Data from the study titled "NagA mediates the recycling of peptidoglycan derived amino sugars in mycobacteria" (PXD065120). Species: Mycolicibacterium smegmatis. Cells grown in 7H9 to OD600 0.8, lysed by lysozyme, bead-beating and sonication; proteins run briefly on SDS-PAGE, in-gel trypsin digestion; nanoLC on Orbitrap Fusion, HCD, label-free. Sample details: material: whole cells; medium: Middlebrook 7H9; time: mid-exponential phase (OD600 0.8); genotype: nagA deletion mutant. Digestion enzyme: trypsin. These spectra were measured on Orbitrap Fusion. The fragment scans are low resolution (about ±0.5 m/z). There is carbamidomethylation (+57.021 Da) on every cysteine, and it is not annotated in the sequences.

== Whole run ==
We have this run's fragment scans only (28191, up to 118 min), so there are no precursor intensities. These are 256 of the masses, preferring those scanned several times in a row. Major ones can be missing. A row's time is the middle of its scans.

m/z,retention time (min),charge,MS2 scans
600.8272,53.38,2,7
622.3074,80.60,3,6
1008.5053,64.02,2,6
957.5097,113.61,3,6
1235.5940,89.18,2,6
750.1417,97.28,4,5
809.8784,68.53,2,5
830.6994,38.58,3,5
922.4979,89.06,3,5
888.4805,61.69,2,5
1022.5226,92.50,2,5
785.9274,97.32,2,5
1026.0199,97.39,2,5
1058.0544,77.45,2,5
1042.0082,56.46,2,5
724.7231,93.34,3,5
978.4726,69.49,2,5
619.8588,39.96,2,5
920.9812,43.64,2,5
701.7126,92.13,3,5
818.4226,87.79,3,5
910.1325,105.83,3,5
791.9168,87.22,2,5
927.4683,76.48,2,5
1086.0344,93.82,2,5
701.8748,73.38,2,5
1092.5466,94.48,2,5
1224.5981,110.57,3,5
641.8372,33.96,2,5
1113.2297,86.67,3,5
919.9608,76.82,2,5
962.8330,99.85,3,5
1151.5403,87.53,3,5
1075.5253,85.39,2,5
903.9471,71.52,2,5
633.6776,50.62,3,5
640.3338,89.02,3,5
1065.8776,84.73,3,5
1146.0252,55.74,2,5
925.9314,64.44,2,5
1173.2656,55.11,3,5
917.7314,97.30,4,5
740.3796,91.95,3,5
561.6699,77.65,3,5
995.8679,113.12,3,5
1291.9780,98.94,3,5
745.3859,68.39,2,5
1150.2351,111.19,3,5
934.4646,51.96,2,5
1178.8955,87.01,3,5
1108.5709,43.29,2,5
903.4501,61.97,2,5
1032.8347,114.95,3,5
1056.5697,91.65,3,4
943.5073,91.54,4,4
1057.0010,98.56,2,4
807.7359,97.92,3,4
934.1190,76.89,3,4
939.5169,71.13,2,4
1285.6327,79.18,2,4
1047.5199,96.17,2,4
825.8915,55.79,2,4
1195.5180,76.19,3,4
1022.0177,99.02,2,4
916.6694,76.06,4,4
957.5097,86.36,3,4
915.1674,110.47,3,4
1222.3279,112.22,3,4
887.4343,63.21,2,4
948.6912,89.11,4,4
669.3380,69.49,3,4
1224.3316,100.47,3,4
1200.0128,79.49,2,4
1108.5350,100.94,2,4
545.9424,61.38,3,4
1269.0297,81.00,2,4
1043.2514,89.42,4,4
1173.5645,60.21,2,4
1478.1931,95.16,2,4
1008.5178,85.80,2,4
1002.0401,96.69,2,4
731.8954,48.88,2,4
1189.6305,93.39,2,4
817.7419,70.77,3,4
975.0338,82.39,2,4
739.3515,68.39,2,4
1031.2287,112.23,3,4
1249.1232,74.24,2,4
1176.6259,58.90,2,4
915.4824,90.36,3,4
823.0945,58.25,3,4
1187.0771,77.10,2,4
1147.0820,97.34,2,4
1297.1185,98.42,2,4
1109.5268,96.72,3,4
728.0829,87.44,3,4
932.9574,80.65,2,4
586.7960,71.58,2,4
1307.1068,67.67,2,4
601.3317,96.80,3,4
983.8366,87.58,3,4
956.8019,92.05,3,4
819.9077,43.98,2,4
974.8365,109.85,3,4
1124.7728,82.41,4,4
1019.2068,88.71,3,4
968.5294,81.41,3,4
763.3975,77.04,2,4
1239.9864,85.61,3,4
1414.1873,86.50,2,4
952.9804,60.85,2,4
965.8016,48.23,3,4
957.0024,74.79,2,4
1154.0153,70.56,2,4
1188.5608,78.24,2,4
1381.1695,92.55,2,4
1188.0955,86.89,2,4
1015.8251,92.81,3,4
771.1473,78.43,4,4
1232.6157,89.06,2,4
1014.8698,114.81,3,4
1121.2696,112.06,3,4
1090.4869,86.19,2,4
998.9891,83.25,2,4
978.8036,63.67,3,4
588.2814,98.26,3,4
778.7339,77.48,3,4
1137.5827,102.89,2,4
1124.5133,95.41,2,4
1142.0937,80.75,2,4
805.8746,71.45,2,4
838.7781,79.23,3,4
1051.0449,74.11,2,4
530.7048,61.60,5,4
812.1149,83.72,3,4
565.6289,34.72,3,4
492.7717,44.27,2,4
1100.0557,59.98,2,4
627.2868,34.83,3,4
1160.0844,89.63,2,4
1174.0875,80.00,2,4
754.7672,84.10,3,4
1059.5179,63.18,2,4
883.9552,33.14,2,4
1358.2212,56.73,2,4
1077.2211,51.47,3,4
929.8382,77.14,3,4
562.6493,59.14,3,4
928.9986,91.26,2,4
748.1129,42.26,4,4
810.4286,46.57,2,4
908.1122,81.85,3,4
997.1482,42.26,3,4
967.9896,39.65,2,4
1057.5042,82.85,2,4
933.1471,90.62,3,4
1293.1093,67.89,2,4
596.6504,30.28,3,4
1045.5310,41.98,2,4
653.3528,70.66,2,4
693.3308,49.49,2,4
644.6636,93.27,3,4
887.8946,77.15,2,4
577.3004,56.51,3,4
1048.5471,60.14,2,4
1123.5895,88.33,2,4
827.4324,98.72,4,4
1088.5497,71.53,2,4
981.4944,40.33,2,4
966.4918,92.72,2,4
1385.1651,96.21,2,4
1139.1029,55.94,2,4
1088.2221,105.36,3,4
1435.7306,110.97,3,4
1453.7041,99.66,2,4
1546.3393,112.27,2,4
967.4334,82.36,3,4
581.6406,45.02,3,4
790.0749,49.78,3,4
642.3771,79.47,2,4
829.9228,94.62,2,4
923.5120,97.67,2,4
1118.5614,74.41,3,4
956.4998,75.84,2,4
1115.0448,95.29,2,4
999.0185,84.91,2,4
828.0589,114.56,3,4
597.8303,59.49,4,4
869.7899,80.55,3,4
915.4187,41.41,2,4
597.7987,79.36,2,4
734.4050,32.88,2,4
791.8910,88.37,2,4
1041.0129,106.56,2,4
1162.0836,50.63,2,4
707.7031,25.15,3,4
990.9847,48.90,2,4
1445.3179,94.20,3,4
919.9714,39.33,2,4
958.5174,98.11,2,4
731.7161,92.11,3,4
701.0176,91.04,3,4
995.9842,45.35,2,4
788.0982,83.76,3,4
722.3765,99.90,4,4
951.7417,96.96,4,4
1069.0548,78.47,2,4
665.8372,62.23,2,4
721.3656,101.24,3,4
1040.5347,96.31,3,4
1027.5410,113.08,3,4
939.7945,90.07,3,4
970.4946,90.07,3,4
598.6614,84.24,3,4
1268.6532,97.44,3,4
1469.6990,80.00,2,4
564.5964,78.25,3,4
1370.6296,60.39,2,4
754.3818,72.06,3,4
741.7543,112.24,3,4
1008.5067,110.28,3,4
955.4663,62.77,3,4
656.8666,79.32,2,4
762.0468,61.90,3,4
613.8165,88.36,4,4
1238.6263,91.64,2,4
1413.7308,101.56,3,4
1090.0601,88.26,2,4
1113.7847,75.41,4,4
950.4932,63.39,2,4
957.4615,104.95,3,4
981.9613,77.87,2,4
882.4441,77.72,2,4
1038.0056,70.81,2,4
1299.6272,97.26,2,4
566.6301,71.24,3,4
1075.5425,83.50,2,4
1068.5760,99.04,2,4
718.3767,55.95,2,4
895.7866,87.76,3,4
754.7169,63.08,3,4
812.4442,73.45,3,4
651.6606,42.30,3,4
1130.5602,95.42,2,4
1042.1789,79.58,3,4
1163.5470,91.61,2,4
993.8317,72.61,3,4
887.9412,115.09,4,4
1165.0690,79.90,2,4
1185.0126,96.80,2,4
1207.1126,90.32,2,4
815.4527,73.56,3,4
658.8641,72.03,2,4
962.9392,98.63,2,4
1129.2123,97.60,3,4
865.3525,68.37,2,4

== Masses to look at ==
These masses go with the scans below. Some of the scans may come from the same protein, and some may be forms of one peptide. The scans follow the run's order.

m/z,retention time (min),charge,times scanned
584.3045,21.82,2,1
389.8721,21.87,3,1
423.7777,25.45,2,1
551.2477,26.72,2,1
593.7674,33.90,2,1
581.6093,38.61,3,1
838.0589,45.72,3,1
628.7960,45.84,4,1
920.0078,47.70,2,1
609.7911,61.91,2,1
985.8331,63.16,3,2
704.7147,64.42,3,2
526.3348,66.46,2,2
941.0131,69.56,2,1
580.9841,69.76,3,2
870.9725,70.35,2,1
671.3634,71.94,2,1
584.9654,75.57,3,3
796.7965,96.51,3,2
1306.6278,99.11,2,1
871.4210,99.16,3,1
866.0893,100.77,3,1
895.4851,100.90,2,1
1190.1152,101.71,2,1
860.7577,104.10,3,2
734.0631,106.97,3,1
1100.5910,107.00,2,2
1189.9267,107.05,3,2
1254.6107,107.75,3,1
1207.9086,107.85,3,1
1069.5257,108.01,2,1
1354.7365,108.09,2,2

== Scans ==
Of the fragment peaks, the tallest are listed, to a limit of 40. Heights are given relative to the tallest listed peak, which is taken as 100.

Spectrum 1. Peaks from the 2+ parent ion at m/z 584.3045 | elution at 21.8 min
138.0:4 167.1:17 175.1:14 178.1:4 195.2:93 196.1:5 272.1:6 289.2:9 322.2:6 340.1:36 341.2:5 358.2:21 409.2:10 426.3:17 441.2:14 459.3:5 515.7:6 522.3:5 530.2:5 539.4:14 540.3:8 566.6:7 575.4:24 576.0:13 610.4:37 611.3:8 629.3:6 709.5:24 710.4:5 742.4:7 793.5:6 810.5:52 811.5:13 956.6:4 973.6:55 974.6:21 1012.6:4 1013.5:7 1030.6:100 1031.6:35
Peak identities:
175.1	y1 +R
289.2	y2 +N
426.3	y3 +H
539.4	y4 +L
610.4	y5 +A
709.5	y6 +V
810.5	y7 +T
973.6	y8 +Y
1030.6	y9 +G
515.7	y9 2+
195.2	b2 +HG
358.2	b3 +Y
459.3	b4 +T
629.3	b6 +VA
742.4	b7 +L
272.1	y2-NH3
409.2	y3-NH3
522.3	y4-NH3
793.5	y7-NH3
956.6	y8-NH3
1012.6	y9-H2O
1013.5	y9-NH3
178.1	b2-NH3
340.1	b3-H2O
441.2	b4-H2O
167.1	a2
530.2	a5
575.4	p-H2O 2+
710.4	y6 iso1
811.5	y7 iso1
974.6	y8 iso1
1031.6	y9 iso1
Shortlist:
- HGYTVALHNR | high, 99%
From: 6-phosphogluconate dehydrogenase, decarboxylating (gnd, A0QYE7)

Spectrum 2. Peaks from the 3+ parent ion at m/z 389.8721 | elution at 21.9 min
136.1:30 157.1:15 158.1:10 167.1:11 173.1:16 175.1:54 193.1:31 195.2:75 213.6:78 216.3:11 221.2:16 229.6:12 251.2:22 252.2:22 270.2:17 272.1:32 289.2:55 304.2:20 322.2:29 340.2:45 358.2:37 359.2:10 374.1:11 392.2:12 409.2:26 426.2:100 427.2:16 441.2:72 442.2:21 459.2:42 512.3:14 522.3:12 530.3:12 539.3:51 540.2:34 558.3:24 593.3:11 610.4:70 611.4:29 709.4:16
The same neutral mass as scan 1, at another charge and at about the same time. Shared peaks include that scan's b3, b4, y1, y2, y3, y4, y5 and y6.
Peak identities:
175.1	y1 +R
289.2	y2 +N
426.2	y3 +H
213.6	y3 2+
539.3	y4 +L
270.2	y4 2+
610.4	y5 +A
709.4	y6 +V
195.2	b2 +HG
358.2	b3 +Y
459.2	b4 +T
558.3	b5 +V
157.1	y1-H2O
409.2	y3-NH3
522.3	y4-NH3
593.3	y5-NH3
340.2	b3-H2O
441.2	b4-H2O
167.1	a2
136.1	imm. Y
359.2	b3 iso1
427.2	y3 iso1
442.2	b4-H2O iso1
611.4	y5 iso1
Shortlist:
- HGYTVALHNR | high, 99%
From: 6-phosphogluconate dehydrogenase, decarboxylating (gnd, A0QYE7)

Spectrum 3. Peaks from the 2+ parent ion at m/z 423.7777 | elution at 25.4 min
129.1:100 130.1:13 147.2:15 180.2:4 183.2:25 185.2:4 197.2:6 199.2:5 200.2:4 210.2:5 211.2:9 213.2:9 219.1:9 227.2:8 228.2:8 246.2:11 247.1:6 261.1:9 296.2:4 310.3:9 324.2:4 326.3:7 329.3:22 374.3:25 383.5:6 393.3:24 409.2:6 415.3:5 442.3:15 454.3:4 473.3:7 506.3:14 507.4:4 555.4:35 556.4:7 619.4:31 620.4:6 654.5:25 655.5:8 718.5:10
Peak identities:
147.2	y1 +K
246.2	y2 +V
393.3	y3 +M(ox)
506.3	y4 +I
619.4	y5 +L
310.3	y5 2+
718.5	y6 +V
228.2	b2 +KV
454.3	b4 +LI
129.1	y1-H2O
210.2	b2-H2O
211.2	b2-NH3
324.2	b3-NH3
507.4	y4 iso1
620.4	y5 iso1
Shortlist:
- KVLIM(ox)VK | high, 99%
From: 6-phosphogluconate dehydrogenase, decarboxylating (gnd, A0QYE7)

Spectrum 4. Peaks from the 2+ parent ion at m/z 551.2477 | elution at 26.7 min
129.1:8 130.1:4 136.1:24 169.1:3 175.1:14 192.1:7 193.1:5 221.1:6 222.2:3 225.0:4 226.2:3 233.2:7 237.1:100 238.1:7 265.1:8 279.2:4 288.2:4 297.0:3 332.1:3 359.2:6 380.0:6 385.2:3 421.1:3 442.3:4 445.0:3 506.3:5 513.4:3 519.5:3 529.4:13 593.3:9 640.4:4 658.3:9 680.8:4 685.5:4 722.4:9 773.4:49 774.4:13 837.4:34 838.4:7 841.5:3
Peak identities:
175.1	y1 +R
288.2	y2 +L
359.2	y3 +A
506.3	y4 +M(ox)
593.3	y5 +S
722.4	y6 +E
837.4	y7 +D
265.1	b2 +TY
380.0	b3 +D
237.1	a2
136.1	imm. Y
838.4	y7 iso1
Shortlist:
- TYDESM(ox)ALR | high, 99%
From: FAD-dependent pyridine nucleotide-disulfide oxidoreductase (MSMEI_1381, I7G5J6)

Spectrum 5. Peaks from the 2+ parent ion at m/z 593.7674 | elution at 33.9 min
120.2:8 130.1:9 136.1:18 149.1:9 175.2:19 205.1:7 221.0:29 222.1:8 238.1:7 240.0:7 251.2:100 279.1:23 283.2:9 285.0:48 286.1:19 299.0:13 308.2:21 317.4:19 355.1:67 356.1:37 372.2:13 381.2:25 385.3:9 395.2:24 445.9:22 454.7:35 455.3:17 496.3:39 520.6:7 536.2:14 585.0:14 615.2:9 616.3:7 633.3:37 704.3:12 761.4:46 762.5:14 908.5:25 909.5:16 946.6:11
Peak identities:
175.2	y1 +R
395.2	y3 +YG
496.3	y4 +T
633.3	y5 +H
317.4	y5 2+
704.3	y6 +A
761.4	y7 +G
381.2	y7 2+
908.5	y8 +F
454.7	y8 2+
279.1	b2 +DY
615.2	y5-H2O
308.2	y5-H2O 2+
372.2	y7-H2O 2+
445.9	y8-H2O 2+
251.2	a2
536.2	b5-H2O or y9 2+
585.0	p-H2O 2+
120.2	imm. F
136.1	imm. Y
762.5	y7 iso1
909.5	y8 iso1
Shortlist:
- DYFGAHTYGR | high, 99%
From: 6-phosphogluconate dehydrogenase, decarboxylating (gnd, A0QYE7)

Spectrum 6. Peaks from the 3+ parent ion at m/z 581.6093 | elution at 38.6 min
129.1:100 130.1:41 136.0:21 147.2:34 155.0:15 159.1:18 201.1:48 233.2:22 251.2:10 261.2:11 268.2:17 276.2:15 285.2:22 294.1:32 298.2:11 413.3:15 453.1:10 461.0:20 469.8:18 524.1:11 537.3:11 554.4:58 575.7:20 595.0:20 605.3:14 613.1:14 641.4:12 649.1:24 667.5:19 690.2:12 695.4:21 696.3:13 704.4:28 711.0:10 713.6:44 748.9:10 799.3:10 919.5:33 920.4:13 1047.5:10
Peak identities:
276.2	b2 +KF
413.3	b3 +H
605.3	b10 2+
649.1	b11 2+ +S
713.6	b12 2+ +E
201.1	y2-H2O
704.4	b12-H2O 2+
575.7	p-H2O 3+
159.1	imm. W
Shortlist:
- KFHTLWSGDHSEVEA | fairly high, 90%
From: 6-phosphogluconate dehydrogenase, decarboxylating (gnd, A0QYE7)

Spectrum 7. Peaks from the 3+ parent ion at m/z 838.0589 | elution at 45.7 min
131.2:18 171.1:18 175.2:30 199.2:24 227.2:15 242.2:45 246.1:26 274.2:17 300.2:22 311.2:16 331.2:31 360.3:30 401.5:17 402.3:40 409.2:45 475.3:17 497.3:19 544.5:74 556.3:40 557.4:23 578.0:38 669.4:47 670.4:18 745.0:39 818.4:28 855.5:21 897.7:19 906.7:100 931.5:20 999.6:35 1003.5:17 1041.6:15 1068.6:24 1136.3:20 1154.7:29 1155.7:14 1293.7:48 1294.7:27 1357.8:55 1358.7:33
Peak identities:
360.3	y3 +GRK
475.3	y4 +D
818.4	y7 +VED
931.5	y8 +I
1068.6	y9 +H
906.7	y16 2+
999.6	y18 2+ +GE
1136.3	y20 2+ +CL
242.2	b2 +IQ
402.3	b3 +C
497.3	b4-H2O
897.7	b16 2+ or y16-H2O 2+
Shortlist:
- IQCLGEPESDDTVHIVEDDGRK | fairly high, 90%
From: FAD-dependent pyridine nucleotide-disulfide oxidoreductase (MSMEI_1381, I7G5J6)

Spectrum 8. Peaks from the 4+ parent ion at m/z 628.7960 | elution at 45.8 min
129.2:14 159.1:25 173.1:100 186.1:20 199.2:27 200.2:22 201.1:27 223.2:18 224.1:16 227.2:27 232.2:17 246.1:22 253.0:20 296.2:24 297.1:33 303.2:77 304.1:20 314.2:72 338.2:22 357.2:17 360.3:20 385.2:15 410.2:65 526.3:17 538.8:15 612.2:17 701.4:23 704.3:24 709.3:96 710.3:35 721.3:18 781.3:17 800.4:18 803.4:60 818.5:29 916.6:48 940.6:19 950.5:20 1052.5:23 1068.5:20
Same neutral mass as scan 7, in a different charge state and at about the same time. Recurring here: scan 7's y3, y7 and y9.
Peak identities:
303.2	y2 +RK
360.3	y3 +G
818.5	y7
1068.5	y9 +HI
704.3	y19 3+
701.4	b6
129.2	y1-H2O
385.2	b3-NH3
781.3	b7-NH3
800.4	y7-H2O or y21 3+
Shortlist:
- IQCLGEPESDDTVHIVEDDGRK | fairly high, 90%
From: FAD-dependent pyridine nucleotide-disulfide oxidoreductase (MSMEI_1381, I7G5J6)

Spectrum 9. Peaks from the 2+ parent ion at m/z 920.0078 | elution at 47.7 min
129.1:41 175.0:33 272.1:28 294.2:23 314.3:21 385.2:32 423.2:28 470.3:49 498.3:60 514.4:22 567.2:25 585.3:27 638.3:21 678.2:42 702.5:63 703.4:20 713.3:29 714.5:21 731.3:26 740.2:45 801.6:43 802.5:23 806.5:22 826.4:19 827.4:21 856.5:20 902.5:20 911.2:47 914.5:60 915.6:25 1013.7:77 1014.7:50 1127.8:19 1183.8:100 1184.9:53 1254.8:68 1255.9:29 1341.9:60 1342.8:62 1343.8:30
Peak identities:
702.5	y8
801.6	y9 +V
914.5	y10 +I
1013.7	y11 +V
1183.8	y13 +GI
1254.8	y14 +A
1341.9	y15 +S
740.2	y16 2+ +H
498.3	b5
585.3	b6 +S
713.3	b8 +AG
826.4	b9 +I
514.4	y5-NH3
272.1	b3-H2O
567.2	b6-H2O
638.3	b7-H2O
470.3	a5
175.0	y1 or a2
911.2	p-H2O 2+
703.4	y8 iso1
802.5	y9 iso1
915.6	y10 iso1
1014.7	y11 iso1
1184.9	y13 iso1
1255.9	y14 iso1
1342.8	y15 iso1
Shortlist:
- TTSAHSAGIVIVGGGLAATR | high, 99%
From: FAD-dependent pyridine nucleotide-disulfide oxidoreductase (MSMEI_1381, I7G5J6)

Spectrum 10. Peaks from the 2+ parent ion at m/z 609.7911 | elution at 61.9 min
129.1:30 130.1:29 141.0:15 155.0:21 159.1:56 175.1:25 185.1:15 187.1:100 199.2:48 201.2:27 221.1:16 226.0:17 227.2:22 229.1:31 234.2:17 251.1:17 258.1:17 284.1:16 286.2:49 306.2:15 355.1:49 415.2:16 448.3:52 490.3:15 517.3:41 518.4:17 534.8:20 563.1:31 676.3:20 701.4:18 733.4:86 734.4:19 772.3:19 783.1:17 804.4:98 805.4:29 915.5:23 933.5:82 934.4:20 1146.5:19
Peak identities:
175.1	y1 +R
448.3	y3 +SW
563.1	y4 +D
676.3	y5 +I
733.4	y6 +G
804.4	y7 +A
933.5	y8 +E
187.1	b2 +DA
286.2	b3 +V
415.2	b4 +E
915.5	y8-H2O
258.1	a3
734.4	y6 iso1
805.4	y7 iso1
934.4	y8 iso1
Shortlist:
- DAVEAGIDSWR | high, 99%
From: 6-phosphogluconate dehydrogenase, decarboxylating (gnd, A0QYE7)

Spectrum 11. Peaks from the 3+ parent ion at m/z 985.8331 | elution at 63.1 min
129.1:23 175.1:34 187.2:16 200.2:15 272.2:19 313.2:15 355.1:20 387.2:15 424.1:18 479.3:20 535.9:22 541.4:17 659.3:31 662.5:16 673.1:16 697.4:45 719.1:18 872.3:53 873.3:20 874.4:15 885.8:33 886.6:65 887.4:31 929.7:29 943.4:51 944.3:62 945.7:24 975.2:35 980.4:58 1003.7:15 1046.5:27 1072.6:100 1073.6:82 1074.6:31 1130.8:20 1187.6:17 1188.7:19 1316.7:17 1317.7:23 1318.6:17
Peak identities:
697.4	y6
719.1	y12 2+
187.2	b3 2+ +RSE
535.9	b4 +Y
885.8	b16 2+
1072.6	b19 2+ +LPY
975.2	y8 or b9
Shortlist:
- RSEYAGPITIVSDEDHLPYDRPPLSK | fairly high, 90%
From: FAD-dependent pyridine nucleotide-disulfide oxidoreductase (MSMEI_1381, I7G5J6)

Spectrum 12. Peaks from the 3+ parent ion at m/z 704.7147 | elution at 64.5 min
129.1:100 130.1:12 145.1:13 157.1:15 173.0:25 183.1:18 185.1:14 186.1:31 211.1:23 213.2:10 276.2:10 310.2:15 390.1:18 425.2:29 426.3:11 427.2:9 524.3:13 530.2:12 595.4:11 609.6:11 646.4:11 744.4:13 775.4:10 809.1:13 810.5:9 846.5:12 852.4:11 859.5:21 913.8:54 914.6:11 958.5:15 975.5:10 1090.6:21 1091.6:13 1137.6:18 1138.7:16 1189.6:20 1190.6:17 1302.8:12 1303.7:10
Peak identities:
390.1	y4
646.4	y6 +QK
775.4	y7 +E
846.5	y8 +A
975.5	y9 +E
1090.6	y10 +D
1189.6	y11 +V
595.4	y11 2+
1302.8	y12 +I
913.8	y17 2+
609.6	y17 3+
810.5	b8
1137.6	b11 +IVD
157.1	y1-H2O
958.5	y9-NH3
1091.6	y10 iso1
1138.7	b11 iso1
1190.6	y11 iso1
1303.7	y12 iso1
Shortlist:
- TGKPLVDVIVDEAEQKGTGR | fairly high, 90%
From: 6-phosphogluconate dehydrogenase, decarboxylating (gnd, A0QYE7)

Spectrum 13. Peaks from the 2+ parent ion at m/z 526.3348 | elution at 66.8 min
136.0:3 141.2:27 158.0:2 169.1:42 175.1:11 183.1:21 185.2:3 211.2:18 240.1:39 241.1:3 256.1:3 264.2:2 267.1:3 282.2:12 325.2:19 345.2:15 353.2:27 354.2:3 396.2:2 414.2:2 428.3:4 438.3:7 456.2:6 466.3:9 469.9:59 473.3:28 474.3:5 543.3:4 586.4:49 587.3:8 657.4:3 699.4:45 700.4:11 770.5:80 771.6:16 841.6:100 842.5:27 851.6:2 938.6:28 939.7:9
Peak identities:
175.1	y1 +R
345.2	y3 +GL
473.3	y4 +Q
586.4	y5 +I
699.4	y6 +L
770.5	y7 +A
841.6	y8 +A
938.6	y9 +P
469.9	y9 2+
211.2	b2 +LP
282.2	b3 +A
353.2	b4 +A
466.3	b5 +L
158.0	y1-NH3
456.2	y4-NH3
264.2	b3-H2O
183.1	a2
325.2	a4
438.3	a5
354.2	b4 iso1
474.3	y4 iso1
587.3	y5 iso1
700.4	y6 iso1
771.6	y7 iso1
842.5	y8 iso1
939.7	y9 iso1
Shortlist:
- LPAALIQGLR | high, 99%
From: 6-phosphogluconate dehydrogenase, decarboxylating (gnd, A0QYE7)

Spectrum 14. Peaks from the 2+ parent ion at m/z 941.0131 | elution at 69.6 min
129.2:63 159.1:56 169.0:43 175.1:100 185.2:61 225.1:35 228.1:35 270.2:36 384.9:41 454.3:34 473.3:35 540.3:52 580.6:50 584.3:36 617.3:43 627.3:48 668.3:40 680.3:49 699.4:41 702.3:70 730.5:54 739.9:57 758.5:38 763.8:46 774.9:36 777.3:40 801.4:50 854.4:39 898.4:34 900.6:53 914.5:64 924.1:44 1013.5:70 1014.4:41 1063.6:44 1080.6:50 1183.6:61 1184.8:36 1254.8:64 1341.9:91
Relative to scan 9, the neutral mass is about 42.01 Da heavier. Recurring here: scan 9's y8, y9, y10, y11, y13, y14, y15 and y16 2+. Moved by the same mass: scan 9's b5 to 540.3, b6 to 627.3.
Peak identities:
175.1	y1 +R
702.3	y8
801.4	y9 +V
914.5	y10 +I
1013.5	y11 +V
1183.6	y13 +GI
1254.8	y14 +A
1341.9	y15 +S
739.9	y16 2+ +H
540.3	b5
627.3	b6 +S
1080.6	b11
680.3	b7-H2O
1014.4	y11 iso1
Shortlist:
- (ac)-TTSAHSAGIVIVGGGLAATR | fairly high, 90%
From: FAD-dependent pyridine nucleotide-disulfide oxidoreductase (MSMEI_1381, I7G5J6)

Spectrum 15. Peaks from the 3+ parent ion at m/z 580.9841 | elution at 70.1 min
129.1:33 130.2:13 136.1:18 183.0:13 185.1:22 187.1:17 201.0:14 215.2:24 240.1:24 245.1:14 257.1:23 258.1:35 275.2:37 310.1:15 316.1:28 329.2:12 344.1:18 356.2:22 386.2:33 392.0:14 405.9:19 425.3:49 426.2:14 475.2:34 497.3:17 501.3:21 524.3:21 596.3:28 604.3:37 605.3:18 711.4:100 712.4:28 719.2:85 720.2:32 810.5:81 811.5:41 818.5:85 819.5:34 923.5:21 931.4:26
Against scan 12, this peptide measures about 371.19 Da lighter. Recurring here: scan 12's b8. Shifted by that mass: that scan's y6 to 275.2 (y2 here), y8 to 475.2 (y4 here), y9 to 604.3 (y5 here), y10 to 719.2 (y6 here), y11 to 818.5 (y7 here).
Peak identities:
275.2	y2 +QK
475.2	y4 +AE
604.3	y5 +E
719.2	y6 +D
818.5	y7 +V
931.4	y8 +I
497.3	b5
596.3	b6 +V
711.4	b7 +D
810.5	b8 +V
405.9	b8 2+
923.5	b9 +I
129.1	y1-H2O
257.1	y2-H2O
258.1	y2-NH3
386.2	y3-H2O
356.2	b7 2+ or a4
605.3	y5 iso1
712.4	b7 iso1
720.2	y6 iso1
811.5	b8 iso1
819.5	y7 iso1
Shortlist:
- TGKPLVDVIVDEAEQK | high, 99%
From: 6-phosphogluconate dehydrogenase, decarboxylating (gnd, A0QYE7)

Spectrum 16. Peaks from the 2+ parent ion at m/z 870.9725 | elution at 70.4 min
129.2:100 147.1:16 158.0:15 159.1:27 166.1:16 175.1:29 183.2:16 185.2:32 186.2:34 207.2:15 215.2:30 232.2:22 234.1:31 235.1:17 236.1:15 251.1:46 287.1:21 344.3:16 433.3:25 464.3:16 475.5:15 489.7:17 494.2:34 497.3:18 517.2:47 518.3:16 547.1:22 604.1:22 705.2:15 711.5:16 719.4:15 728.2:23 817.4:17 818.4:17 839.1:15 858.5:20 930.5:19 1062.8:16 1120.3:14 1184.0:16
The same neutral mass as scan 15, in a different charge state and at about the same time. The peaks in common include scan 15's b5, b7, y5 and y6.
Peak identities:
147.1	y1 +K
604.1	y5
719.4	y6 +D
728.2	y13 2+
159.1	b2 +TG
287.1	b3 +K
497.3	b5 +PL
711.5	b7 +VD
129.2	y1-H2O
Shortlist:
- TGKPLVDVIVDEAEQK | high, 99%
From: 6-phosphogluconate dehydrogenase, decarboxylating (gnd, A0QYE7)

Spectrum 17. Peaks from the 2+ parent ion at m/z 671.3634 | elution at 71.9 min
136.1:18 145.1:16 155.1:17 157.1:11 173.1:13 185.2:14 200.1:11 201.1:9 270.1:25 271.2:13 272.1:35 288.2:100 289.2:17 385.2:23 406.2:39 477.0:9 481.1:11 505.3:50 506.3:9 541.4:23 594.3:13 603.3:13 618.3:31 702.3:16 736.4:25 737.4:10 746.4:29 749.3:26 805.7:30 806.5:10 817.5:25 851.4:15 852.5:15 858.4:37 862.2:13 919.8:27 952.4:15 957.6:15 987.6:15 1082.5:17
Peak identities:
603.3	y7
702.3	y8 +V
858.4	y10 +GV
957.6	y11 +V
173.1	b2 +DG
272.1	b3 +V
385.2	b4 +L
541.4	b6 +VG
155.1	b2-H2O
145.1	a2
Shortlist:
- DGVLVGVVGGGMPGK | high, 99%
From: FAD-dependent pyridine nucleotide-disulfide oxidoreductase (MSMEI_1381, I7G5J6)

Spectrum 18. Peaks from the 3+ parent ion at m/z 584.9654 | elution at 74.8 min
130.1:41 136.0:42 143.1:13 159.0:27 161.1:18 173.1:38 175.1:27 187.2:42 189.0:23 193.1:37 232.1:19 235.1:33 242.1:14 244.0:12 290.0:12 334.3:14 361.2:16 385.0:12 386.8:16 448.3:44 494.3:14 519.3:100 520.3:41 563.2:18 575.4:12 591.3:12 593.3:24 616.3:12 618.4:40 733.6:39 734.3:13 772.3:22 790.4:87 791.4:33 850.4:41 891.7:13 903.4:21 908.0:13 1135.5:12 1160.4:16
Peak identities:
175.1	y1 +R
361.2	y2 +W
448.3	y3 +S
519.3	y4 +A
618.4	y5 +V
733.6	y6 +D
790.4	y7 +G
903.4	y8 +I
189.0	b2 +TS
494.3	b5 +APH
593.3	b6 +V
850.4	b8 +WA
1135.5	b11 +IGD
772.3	y7-H2O
242.1	b3-H2O
161.1	a2
232.1	a3
159.0	imm. W
520.3	y4 iso1
791.4	y7 iso1
Shortlist:
- TSAPHVWAIGDVASWR | high, 99%
From: FAD-dependent pyridine nucleotide-disulfide oxidoreductase (MSMEI_1381, I7G5J6)

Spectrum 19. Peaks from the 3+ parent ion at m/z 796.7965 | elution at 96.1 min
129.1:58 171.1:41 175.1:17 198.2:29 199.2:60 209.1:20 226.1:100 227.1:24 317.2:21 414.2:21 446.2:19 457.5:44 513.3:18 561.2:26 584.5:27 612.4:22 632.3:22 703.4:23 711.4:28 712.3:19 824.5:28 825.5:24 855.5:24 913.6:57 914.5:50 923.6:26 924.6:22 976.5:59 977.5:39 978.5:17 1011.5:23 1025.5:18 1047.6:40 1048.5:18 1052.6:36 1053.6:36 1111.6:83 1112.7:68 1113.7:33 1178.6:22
Peak identities:
446.2	y4
632.3	y6 +SV
703.4	y7 +A
913.6	y9 +PL
457.5	y9 2+
1111.6	y11 +PT
513.3	b5
612.4	b6 +V
711.4	b7 +V
824.5	b8 +L
923.6	b9 +V
1052.6	b10 +E
129.1	y1-H2O
584.5	a6
1112.7	y11 iso1
Shortlist:
- KLGVDVVLVEPQPTPLASVLGEK | high, 99%
From: FAD-dependent pyridine nucleotide-disulfide oxidoreductase (MSMEI_1381, I7G5J6)

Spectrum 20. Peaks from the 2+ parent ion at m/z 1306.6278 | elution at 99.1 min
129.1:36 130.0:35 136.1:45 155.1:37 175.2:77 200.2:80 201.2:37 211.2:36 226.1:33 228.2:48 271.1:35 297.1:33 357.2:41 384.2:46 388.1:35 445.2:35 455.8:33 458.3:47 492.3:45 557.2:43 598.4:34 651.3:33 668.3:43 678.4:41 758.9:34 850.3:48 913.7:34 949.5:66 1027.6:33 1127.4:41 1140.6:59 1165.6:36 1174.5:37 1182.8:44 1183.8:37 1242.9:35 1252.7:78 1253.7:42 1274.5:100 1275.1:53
Peak identities:
175.2	y1 +R
949.5	y8
384.2	b3 +M(ox)VH
668.3	b6 +NGI
651.3	b6-NH3
136.1	imm. Y
Shortlist:
- M(ox)VHNGIEYSDM(ox)QLIGEAYQLLR | low, 60%
From: 6-phosphogluconate dehydrogenase, decarboxylating (gnd, A0QYE7), if the peptide is right

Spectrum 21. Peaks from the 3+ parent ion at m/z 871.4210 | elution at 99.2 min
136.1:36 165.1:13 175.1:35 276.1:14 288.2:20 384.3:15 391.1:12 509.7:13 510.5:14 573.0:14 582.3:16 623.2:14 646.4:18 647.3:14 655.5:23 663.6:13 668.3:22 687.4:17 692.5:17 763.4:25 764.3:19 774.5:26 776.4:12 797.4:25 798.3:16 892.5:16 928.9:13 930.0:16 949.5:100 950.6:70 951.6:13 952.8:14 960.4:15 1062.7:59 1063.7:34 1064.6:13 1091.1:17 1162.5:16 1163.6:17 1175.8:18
Peak identities:
175.1	y1 +R
288.2	y2 +L
692.5	y5 +YQL
763.4	y6 +A
892.5	y7 +E
949.5	y8 +G
1062.7	y9 +I
1175.8	y10 +L
668.3	b6
797.4	b7 +E
960.4	b8 +Y
1162.5	b10 +SD
655.5	b11 2+ +M(ox)
774.5	y13-H2O 2+
646.4	b11-H2O 2+
384.3	b3 or y3-NH3
136.1	imm. Y
798.3	b7 iso1
950.6	y8 iso1
1063.7	y9 iso1
Shortlist:
- M(ox)VHNGIEYSDM(ox)QLIGEAYQLLR | high, 99%
From: 6-phosphogluconate dehydrogenase, decarboxylating (gnd, A0QYE7)

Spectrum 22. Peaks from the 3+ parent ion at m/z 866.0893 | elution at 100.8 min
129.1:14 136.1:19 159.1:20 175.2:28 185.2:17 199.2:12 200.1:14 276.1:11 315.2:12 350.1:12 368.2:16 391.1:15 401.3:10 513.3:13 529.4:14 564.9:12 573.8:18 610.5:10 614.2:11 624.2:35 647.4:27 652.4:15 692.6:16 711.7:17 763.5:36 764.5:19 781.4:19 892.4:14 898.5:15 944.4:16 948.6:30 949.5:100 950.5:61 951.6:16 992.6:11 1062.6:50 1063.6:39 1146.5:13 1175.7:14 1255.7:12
Against scan 21, this peptide measures about 16.00 Da lighter. Recurring here: that scan's y1, y6, y7, y8, y9 and y10. Shifted by that mass, divided by the ion's charge: that scan's b7 to 781.4, b8 to 944.4, b10 to 1146.5, b11 2+ to 647.4.
Peak identities:
175.2	y1 +R
401.3	y3 +LL
529.4	y4 +Q
763.5	y6 +AY
892.4	y7 +E
949.5	y8 +G
1062.6	y9 +I
1175.7	y10 +L
368.2	b3 +MVH
781.4	b7
391.1	b7 2+
944.4	b8 +Y
1146.5	b10 +SD
573.8	b10 2+
647.4	b11 2+ +M(ox)
711.7	b12 2+ +Q
350.1	b3-H2O
652.4	b6 or y11 2+
136.1	imm. Y
764.5	y6 iso1
950.5	y8 iso1
1063.6	y9 iso1
Shortlist:
- MVHNGIEYSDM(ox)QLIGEAYQLLR | high, 99%
From: 6-phosphogluconate dehydrogenase, decarboxylating (gnd, A0QYE7)

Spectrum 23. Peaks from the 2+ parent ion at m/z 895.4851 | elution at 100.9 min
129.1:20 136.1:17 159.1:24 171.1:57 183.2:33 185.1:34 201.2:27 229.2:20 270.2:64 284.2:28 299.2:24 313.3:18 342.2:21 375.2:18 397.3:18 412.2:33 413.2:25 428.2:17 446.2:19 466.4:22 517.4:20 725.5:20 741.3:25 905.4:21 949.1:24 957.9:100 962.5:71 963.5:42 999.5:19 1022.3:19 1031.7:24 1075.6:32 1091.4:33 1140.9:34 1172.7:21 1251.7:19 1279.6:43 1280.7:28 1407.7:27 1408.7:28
Peak identities:
375.2	y3 +SLR
446.2	y4 +A
517.4	y5 +A
905.4	y8 +CEV
962.5	y9 +G
1075.6	y10 +I
1279.6	y12 +GF
1407.7	y14 +GA
171.1	b2 +AV
270.2	b3 +V
428.2	y4-H2O
412.2	a5
963.5	y9 iso1
1280.7	y12 iso1
1408.7	y14 iso1
Shortlist:
- AVVIGAGFIGCEVAASLR | high, 99%
From: FAD-dependent pyridine nucleotide-disulfide oxidoreductase (MSMEI_1381, I7G5J6)

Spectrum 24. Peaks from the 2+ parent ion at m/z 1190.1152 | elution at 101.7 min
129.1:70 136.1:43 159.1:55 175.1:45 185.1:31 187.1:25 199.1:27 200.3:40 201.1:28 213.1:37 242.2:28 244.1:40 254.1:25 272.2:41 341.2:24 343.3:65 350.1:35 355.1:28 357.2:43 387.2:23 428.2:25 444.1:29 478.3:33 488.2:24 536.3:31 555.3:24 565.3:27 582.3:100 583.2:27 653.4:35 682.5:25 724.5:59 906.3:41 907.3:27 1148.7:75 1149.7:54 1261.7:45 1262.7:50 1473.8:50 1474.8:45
Peak identities:
175.1	y1 +R
582.3	y4 +PYF
653.4	y5 +A
724.5	y6 +A
1148.7	y10
1261.7	y11 +L
1473.8	y13 +PD
242.2	b2 +IK
357.2	b3 +D
428.2	b4 +A
906.3	b8
565.3	y4-NH3
136.1	imm. Y
583.2	y4 iso1
907.3	b8 iso1
1149.7	y10 iso1
1474.8	y13 iso1
Shortlist:
- IKDAYDAEPDLPTLLAAPYFR | high, 99%
From: 6-phosphogluconate dehydrogenase, decarboxylating (gnd, A0QYE7)

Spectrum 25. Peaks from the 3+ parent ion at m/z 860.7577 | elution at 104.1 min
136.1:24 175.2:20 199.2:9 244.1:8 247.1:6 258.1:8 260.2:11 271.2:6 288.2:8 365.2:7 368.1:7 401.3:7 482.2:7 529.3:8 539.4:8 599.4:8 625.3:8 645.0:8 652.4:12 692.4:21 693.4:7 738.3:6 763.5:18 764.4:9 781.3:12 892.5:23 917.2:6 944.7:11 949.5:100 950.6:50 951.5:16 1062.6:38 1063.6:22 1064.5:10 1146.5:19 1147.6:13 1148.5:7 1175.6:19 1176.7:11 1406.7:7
Compared with scan 22, this peptide measures about 15.99 Da lighter. Shared peaks include that scan's b10, y1, y3, y4, y6, y7, y8 and y9.
Peak identities:
175.2	y1 +R
288.2	y2 +L
401.3	y3 +L
529.3	y4 +Q
692.4	y5 +Y
763.5	y6 +A
892.5	y7 +E
949.5	y8 +G
1062.6	y9 +I
368.1	b3 +MVH
482.2	b4 +N
539.4	b5 +G
781.3	b7 +IE
1146.5	b10 +YSD
271.2	y2-NH3
652.4	b6 or y11 2+
944.7	b8 or b17 2+
1175.6	y10 or y20 2+
136.1	imm. Y
693.4	y5 iso1
764.4	y6 iso1
950.6	y8 iso1
1063.6	y9 iso1
1147.6	b10 iso1
Shortlist:
- MVHNGIEYSDMQLIGEAYQLLR | high, 99%
From: 6-phosphogluconate dehydrogenase, decarboxylating (gnd, A0QYE7)

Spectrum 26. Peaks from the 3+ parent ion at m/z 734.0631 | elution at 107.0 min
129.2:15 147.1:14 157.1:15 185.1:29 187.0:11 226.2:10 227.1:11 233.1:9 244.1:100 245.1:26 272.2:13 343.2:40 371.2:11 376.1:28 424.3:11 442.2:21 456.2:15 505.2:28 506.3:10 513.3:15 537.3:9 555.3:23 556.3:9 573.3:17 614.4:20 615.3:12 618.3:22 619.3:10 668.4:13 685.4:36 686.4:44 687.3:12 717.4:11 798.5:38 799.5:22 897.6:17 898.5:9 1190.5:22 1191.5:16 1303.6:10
Peak identities:
147.1	y1 +K
244.1	y2 +P
343.2	y3 +V
456.2	y4 +L
513.3	y5 +G
614.4	y6 +T
685.4	y7 +A
798.5	y8 +I
897.6	y9 +V
185.1	b2 +LA
573.3	b6
686.4	b7 +L
1190.5	b11
1303.6	b12 +L
129.2	y1-H2O
226.2	y2-H2O
227.1	y2-NH3
555.3	b6-H2O
157.1	a2
272.2	a3
668.4	y7-NH3 or b7-H2O
556.3	b6-H2O iso1
687.3	b7 iso1
799.5	y8 iso1
898.5	y9 iso1
1191.5	b11 iso1
Shortlist:
- LADGSELPYDELVIATGLVPK | high, 99%
From: FAD-dependent pyridine nucleotide-disulfide oxidoreductase (MSMEI_1381, I7G5J6)

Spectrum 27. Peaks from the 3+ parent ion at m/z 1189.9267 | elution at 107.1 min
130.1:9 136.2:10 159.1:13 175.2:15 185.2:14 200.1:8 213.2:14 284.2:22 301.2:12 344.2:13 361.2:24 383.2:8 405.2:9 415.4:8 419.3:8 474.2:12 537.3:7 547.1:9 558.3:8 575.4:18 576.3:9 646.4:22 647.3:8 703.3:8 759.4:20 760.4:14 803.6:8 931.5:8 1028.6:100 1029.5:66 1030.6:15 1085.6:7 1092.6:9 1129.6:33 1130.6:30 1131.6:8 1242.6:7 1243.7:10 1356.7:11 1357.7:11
Peak identities:
175.2	y1 +R
361.2	y2 +W
474.2	y3 +I
575.4	y4 +T
759.4	y6 +LA
931.5	y8 +GD
1028.6	y9 +P
1129.6	y10 +T
1242.6	y11 +L
1356.7	y12 +N
213.2	b2 +IV
284.2	b3 +A
703.3	b7
1092.6	b10 +FNQ
344.2	y2-NH3
558.3	y4-NH3
185.2	a2
419.3	a4
646.4	y5 or b6
136.2	imm. Y
159.1	imm. W
576.3	y4 iso1
1029.5	y9 iso1
1357.7	y12 iso1
Shortlist:
- IVAYAQGFNQIQAGSAEYNWNLTPGDLATIWR | fairly high, 90%
From: 6-phosphogluconate dehydrogenase, decarboxylating (gnd, A0QYE7)

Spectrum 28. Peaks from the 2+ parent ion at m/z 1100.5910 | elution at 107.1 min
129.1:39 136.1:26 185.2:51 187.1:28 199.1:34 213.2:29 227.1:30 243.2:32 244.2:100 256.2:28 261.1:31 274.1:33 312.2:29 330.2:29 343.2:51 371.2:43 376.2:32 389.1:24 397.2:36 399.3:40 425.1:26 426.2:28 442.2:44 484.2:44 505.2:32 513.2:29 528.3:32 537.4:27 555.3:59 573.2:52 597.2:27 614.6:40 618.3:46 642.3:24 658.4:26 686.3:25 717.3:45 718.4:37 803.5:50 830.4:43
Same neutral mass as scan 26, in a different charge state and at about the same time. The peaks in common include that scan's b2, b6, b7, y2, y3 and y5.
Peak identities:
244.2	y2 +PK
343.2	y3 +V
513.2	y5 +GL
185.2	b2 +LA
573.2	b6
686.3	b7 +L
129.1	y1-H2O
426.2	b5-H2O
555.3	b6-H2O
658.4	a7
136.1	imm. Y
Shortlist:
- LADGSELPYDELVIATGLVPK | fairly high, 90%
From: FAD-dependent pyridine nucleotide-disulfide oxidoreductase (MSMEI_1381, I7G5J6)

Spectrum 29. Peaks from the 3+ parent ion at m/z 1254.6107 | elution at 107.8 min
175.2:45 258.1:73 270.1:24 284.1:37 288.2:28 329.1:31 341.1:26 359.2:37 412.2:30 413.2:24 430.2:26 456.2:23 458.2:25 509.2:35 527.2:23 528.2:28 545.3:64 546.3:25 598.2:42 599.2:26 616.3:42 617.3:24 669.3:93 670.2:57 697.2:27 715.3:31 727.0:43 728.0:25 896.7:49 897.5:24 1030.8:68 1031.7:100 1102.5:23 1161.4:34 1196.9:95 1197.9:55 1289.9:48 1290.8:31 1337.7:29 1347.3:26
Peak identities:
175.2	y1 +R
545.3	y4 +TIR
1030.8	y19 2+
258.1	b3 +AGE
329.1	b4 +A
430.2	b5 +T
616.3	b7 +DA
715.3	b8 +V
412.2	b5-H2O
527.2	b6-H2O
546.3	y4 iso1
Shortlist:
- AGEATDAVIDELADAMEPGDIIIDGGNALYTDTIRR | fairly high, 90%
From: 6-phosphogluconate dehydrogenase, decarboxylating (gnd, A0QYE7)

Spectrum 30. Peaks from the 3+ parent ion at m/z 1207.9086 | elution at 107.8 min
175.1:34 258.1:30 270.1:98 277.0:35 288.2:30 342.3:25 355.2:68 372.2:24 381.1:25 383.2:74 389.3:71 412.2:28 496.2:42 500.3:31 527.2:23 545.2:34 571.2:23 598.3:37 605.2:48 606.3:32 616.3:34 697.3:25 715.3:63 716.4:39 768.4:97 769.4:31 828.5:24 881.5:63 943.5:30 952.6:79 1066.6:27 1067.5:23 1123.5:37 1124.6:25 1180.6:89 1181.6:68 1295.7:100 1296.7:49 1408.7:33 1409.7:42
Compared with scan 29, the neutral mass is about 140.11 Da lighter. The peaks in common include scan 29's b3, b7, b8 and y1.
Peak identities:
175.1	y1 +R
288.2	y2 +I
389.3	y3 +T
605.2	y5 +TD
768.4	y6 +Y
881.5	y7 +L
1066.6	y9 +NA
1123.5	y10 +G
1180.6	y11 +G
1295.7	y12 +D
1408.7	y13 +I
258.1	b3 +AGE
545.2	b6 +ATD
616.3	b7 +A
715.3	b8 +V
828.5	b9 +I
943.5	b10 +D
270.1	y2-H2O
372.2	y3-NH3
412.2	b5-H2O
527.2	b6-H2O
598.3	b7-H2O
697.3	b8-H2O
952.6	y8 or y18 2+
769.4	y6 iso1
1067.5	y9 iso1
1124.6	y10 iso1
1181.6	y11 iso1
1296.7	y12 iso1
Shortlist:
- AGEATDAVIDELADAM(ox)EPGDIIIDGGNALYTDTIR | high, 99%
From: 6-phosphogluconate dehydrogenase, decarboxylating (gnd, A0QYE7)

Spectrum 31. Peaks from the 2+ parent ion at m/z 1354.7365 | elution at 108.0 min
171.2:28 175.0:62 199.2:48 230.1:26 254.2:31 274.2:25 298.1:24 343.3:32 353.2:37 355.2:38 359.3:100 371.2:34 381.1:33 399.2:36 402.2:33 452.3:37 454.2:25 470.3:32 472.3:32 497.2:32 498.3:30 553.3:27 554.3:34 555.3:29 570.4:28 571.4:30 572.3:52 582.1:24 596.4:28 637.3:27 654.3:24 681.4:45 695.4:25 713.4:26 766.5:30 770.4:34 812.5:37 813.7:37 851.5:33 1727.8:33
Peak identities:
175.0	y1 +R
359.3	y3 +AL
637.3	y5 +YD
199.2	b2 +VV
298.1	b3 +V
399.2	b4 +T
470.3	b5 +A
571.4	b6 +T
812.5	b8 +QL
452.3	b5-H2O
553.3	b6-H2O
681.4	b7-H2O
851.5	b9-H2O
171.2	a2
Shortlist:
- VVVTATQLGIPVPGFASALSYYDALR | fairly high, 90%
From: 6-phosphogluconate dehydrogenase, decarboxylating (gnd, A0QYE7)

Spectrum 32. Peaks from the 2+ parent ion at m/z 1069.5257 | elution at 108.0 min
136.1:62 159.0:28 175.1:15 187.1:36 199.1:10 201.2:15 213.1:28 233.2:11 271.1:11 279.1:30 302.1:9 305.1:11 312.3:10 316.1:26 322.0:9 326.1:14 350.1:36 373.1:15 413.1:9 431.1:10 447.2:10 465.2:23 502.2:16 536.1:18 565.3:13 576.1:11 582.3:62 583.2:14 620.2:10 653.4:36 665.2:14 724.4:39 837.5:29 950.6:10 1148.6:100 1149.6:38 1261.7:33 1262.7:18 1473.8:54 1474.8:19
Against scan 24, the neutral mass is about 241.18 Da lighter. Recurring here: that scan's y1, y4, y5, y6, y10, y11 and y13. Shifted by that mass: scan 24's b4 to 187.1 (b2 here), b8 to 665.2 (b6 here).
Peak identities:
175.1	y1 +R
582.3	y4 +PYF
653.4	y5 +A
724.4	y6 +A
837.5	y7 +L
950.6	y8 +L
1148.6	y10 +PT
1261.7	y11 +L
1473.8	y13 +PD
187.1	b2 +DA
350.1	b3 +Y
465.2	b4 +D
536.1	b5 +A
665.2	b6 +E
305.1	y2-NH3
565.3	y4-NH3
447.2	b4-H2O
159.0	a2
322.0	a3 or y2
136.1	imm. Y
583.2	y4 iso1
1149.6	y10 iso1
1262.7	y11 iso1
1474.8	y13 iso1
Shortlist:
- DAYDAEPDLPTLLAAPYFR | high, 99%
From: 6-phosphogluconate dehydrogenase, decarboxylating (gnd, A0QYE7)

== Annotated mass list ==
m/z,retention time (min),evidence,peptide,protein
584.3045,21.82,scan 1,HGYTVALHNR,gnd
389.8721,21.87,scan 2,HGYTVALHNR,gnd
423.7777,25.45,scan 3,KVLIM(ox)VK,gnd
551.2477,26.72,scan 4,TYDESM(ox)ALR,FAD-dependent pyridine nucleotide-disulfide oxidoreductase (I7G5J6)
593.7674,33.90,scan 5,DYFGAHTYGR,gnd
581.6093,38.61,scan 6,KFHTLWSGDHSEVEA,gnd
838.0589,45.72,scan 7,IQCLGEPESDDTVHIVEDDGRK,FAD-dependent pyridine nucleotide-disulfide oxidoreductase (I7G5J6)
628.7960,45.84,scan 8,IQCLGEPESDDTVHIVEDDGRK,FAD-dependent pyridine nucleotide-disulfide oxidoreductase (I7G5J6)
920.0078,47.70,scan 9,TTSAHSAGIVIVGGGLAATR,FAD-dependent pyridine nucleotide-disulfide oxidoreductase (I7G5J6)
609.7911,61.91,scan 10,DAVEAGIDSWR,gnd
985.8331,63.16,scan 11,RSEYAGPITIVSDEDHLPYDRPPLSK,FAD-dependent pyridine nucleotide-disulfide oxidoreductase (I7G5J6)
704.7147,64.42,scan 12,TGKPLVDVIVDEAEQKGTGR,gnd
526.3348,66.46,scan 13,LPAALIQGLR,gnd
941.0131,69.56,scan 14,(ac)-TTSAHSAGIVIVGGGLAATR,FAD-dependent pyridine nucleotide-disulfide oxidoreductase (I7G5J6)
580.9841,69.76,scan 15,TGKPLVDVIVDEAEQK,gnd
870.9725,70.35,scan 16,TGKPLVDVIVDEAEQK,gnd
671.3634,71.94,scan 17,DGVLVGVVGGGMPGK,FAD-dependent pyridine nucleotide-disulfide oxidoreductase (I7G5J6)
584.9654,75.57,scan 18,TSAPHVWAIGDVASWR,FAD-dependent pyridine nucleotide-disulfide oxidoreductase (I7G5J6)
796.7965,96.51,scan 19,KLGVDVVLVEPQPTPLASVLGEK,FAD-dependent pyridine nucleotide-disulfide oxidoreductase (I7G5J6)
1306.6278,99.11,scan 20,M(ox)VHNGIEYSDM(ox)QLIGEAYQLLR (uncertain),"gnd, if the peptide is right"
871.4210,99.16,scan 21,M(ox)VHNGIEYSDM(ox)QLIGEAYQLLR,gnd
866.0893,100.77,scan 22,MVHNGIEYSDM(ox)QLIGEAYQLLR,gnd
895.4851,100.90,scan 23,AVVIGAGFIGCEVAASLR,FAD-dependent pyridine nucleotide-disulfide oxidoreductase (I7G5J6)
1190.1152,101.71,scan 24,IKDAYDAEPDLPTLLAAPYFR,gnd
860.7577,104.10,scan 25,MVHNGIEYSDMQLIGEAYQLLR,gnd
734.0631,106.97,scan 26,LADGSELPYDELVIATGLVPK,FAD-dependent pyridine nucleotide-disulfide oxidoreductase (I7G5J6)
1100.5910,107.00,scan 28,LADGSELPYDELVIATGLVPK,FAD-dependent pyridine nucleotide-disulfide oxidoreductase (I7G5J6)
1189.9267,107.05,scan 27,IVAYAQGFNQIQAGSAEYNWNLTPGDLATIWR,gnd
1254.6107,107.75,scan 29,AGEATDAVIDELADAMEPGDIIIDGGNALYTDTIRR,gnd
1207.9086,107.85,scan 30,AGEATDAVIDELADAM(ox)EPGDIIIDGGNALYTDTIR,gnd
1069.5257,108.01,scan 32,DAYDAEPDLPTLLAAPYFR,gnd
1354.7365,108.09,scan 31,VVVTATQLGIPVPGFASALSYYDALR,gnd

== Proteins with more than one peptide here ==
- Scans 1, 2, 3, 5, 6, 10, 12, 13, 15, 16, 21, 22, 24, 25, 27, 29, 30, 31 and 32: 15 peptides of 6-phosphogluconate dehydrogenase, decarboxylating (gnd, A0QYE7). These scans cover residues 35-44, 80-122, 194-215, 256-275, 341-372, 385-416, 418-443, 447-466 and 474-488 of its 488 residues. Scan 20 may belong here too.
- Scans 4, 7, 8, 9, 11, 14, 17, 18, 19, 23, 26 and 28: 9 peptides of FAD-dependent pyridine nucleotide-disulfide oxidoreductase (MSMEI_1381, I7G5J6). These scans cover residues 2-21, 28-53, 96-116, 132-140, 149-189, 268-283, 332-353 and 361-375 of its 395 residues.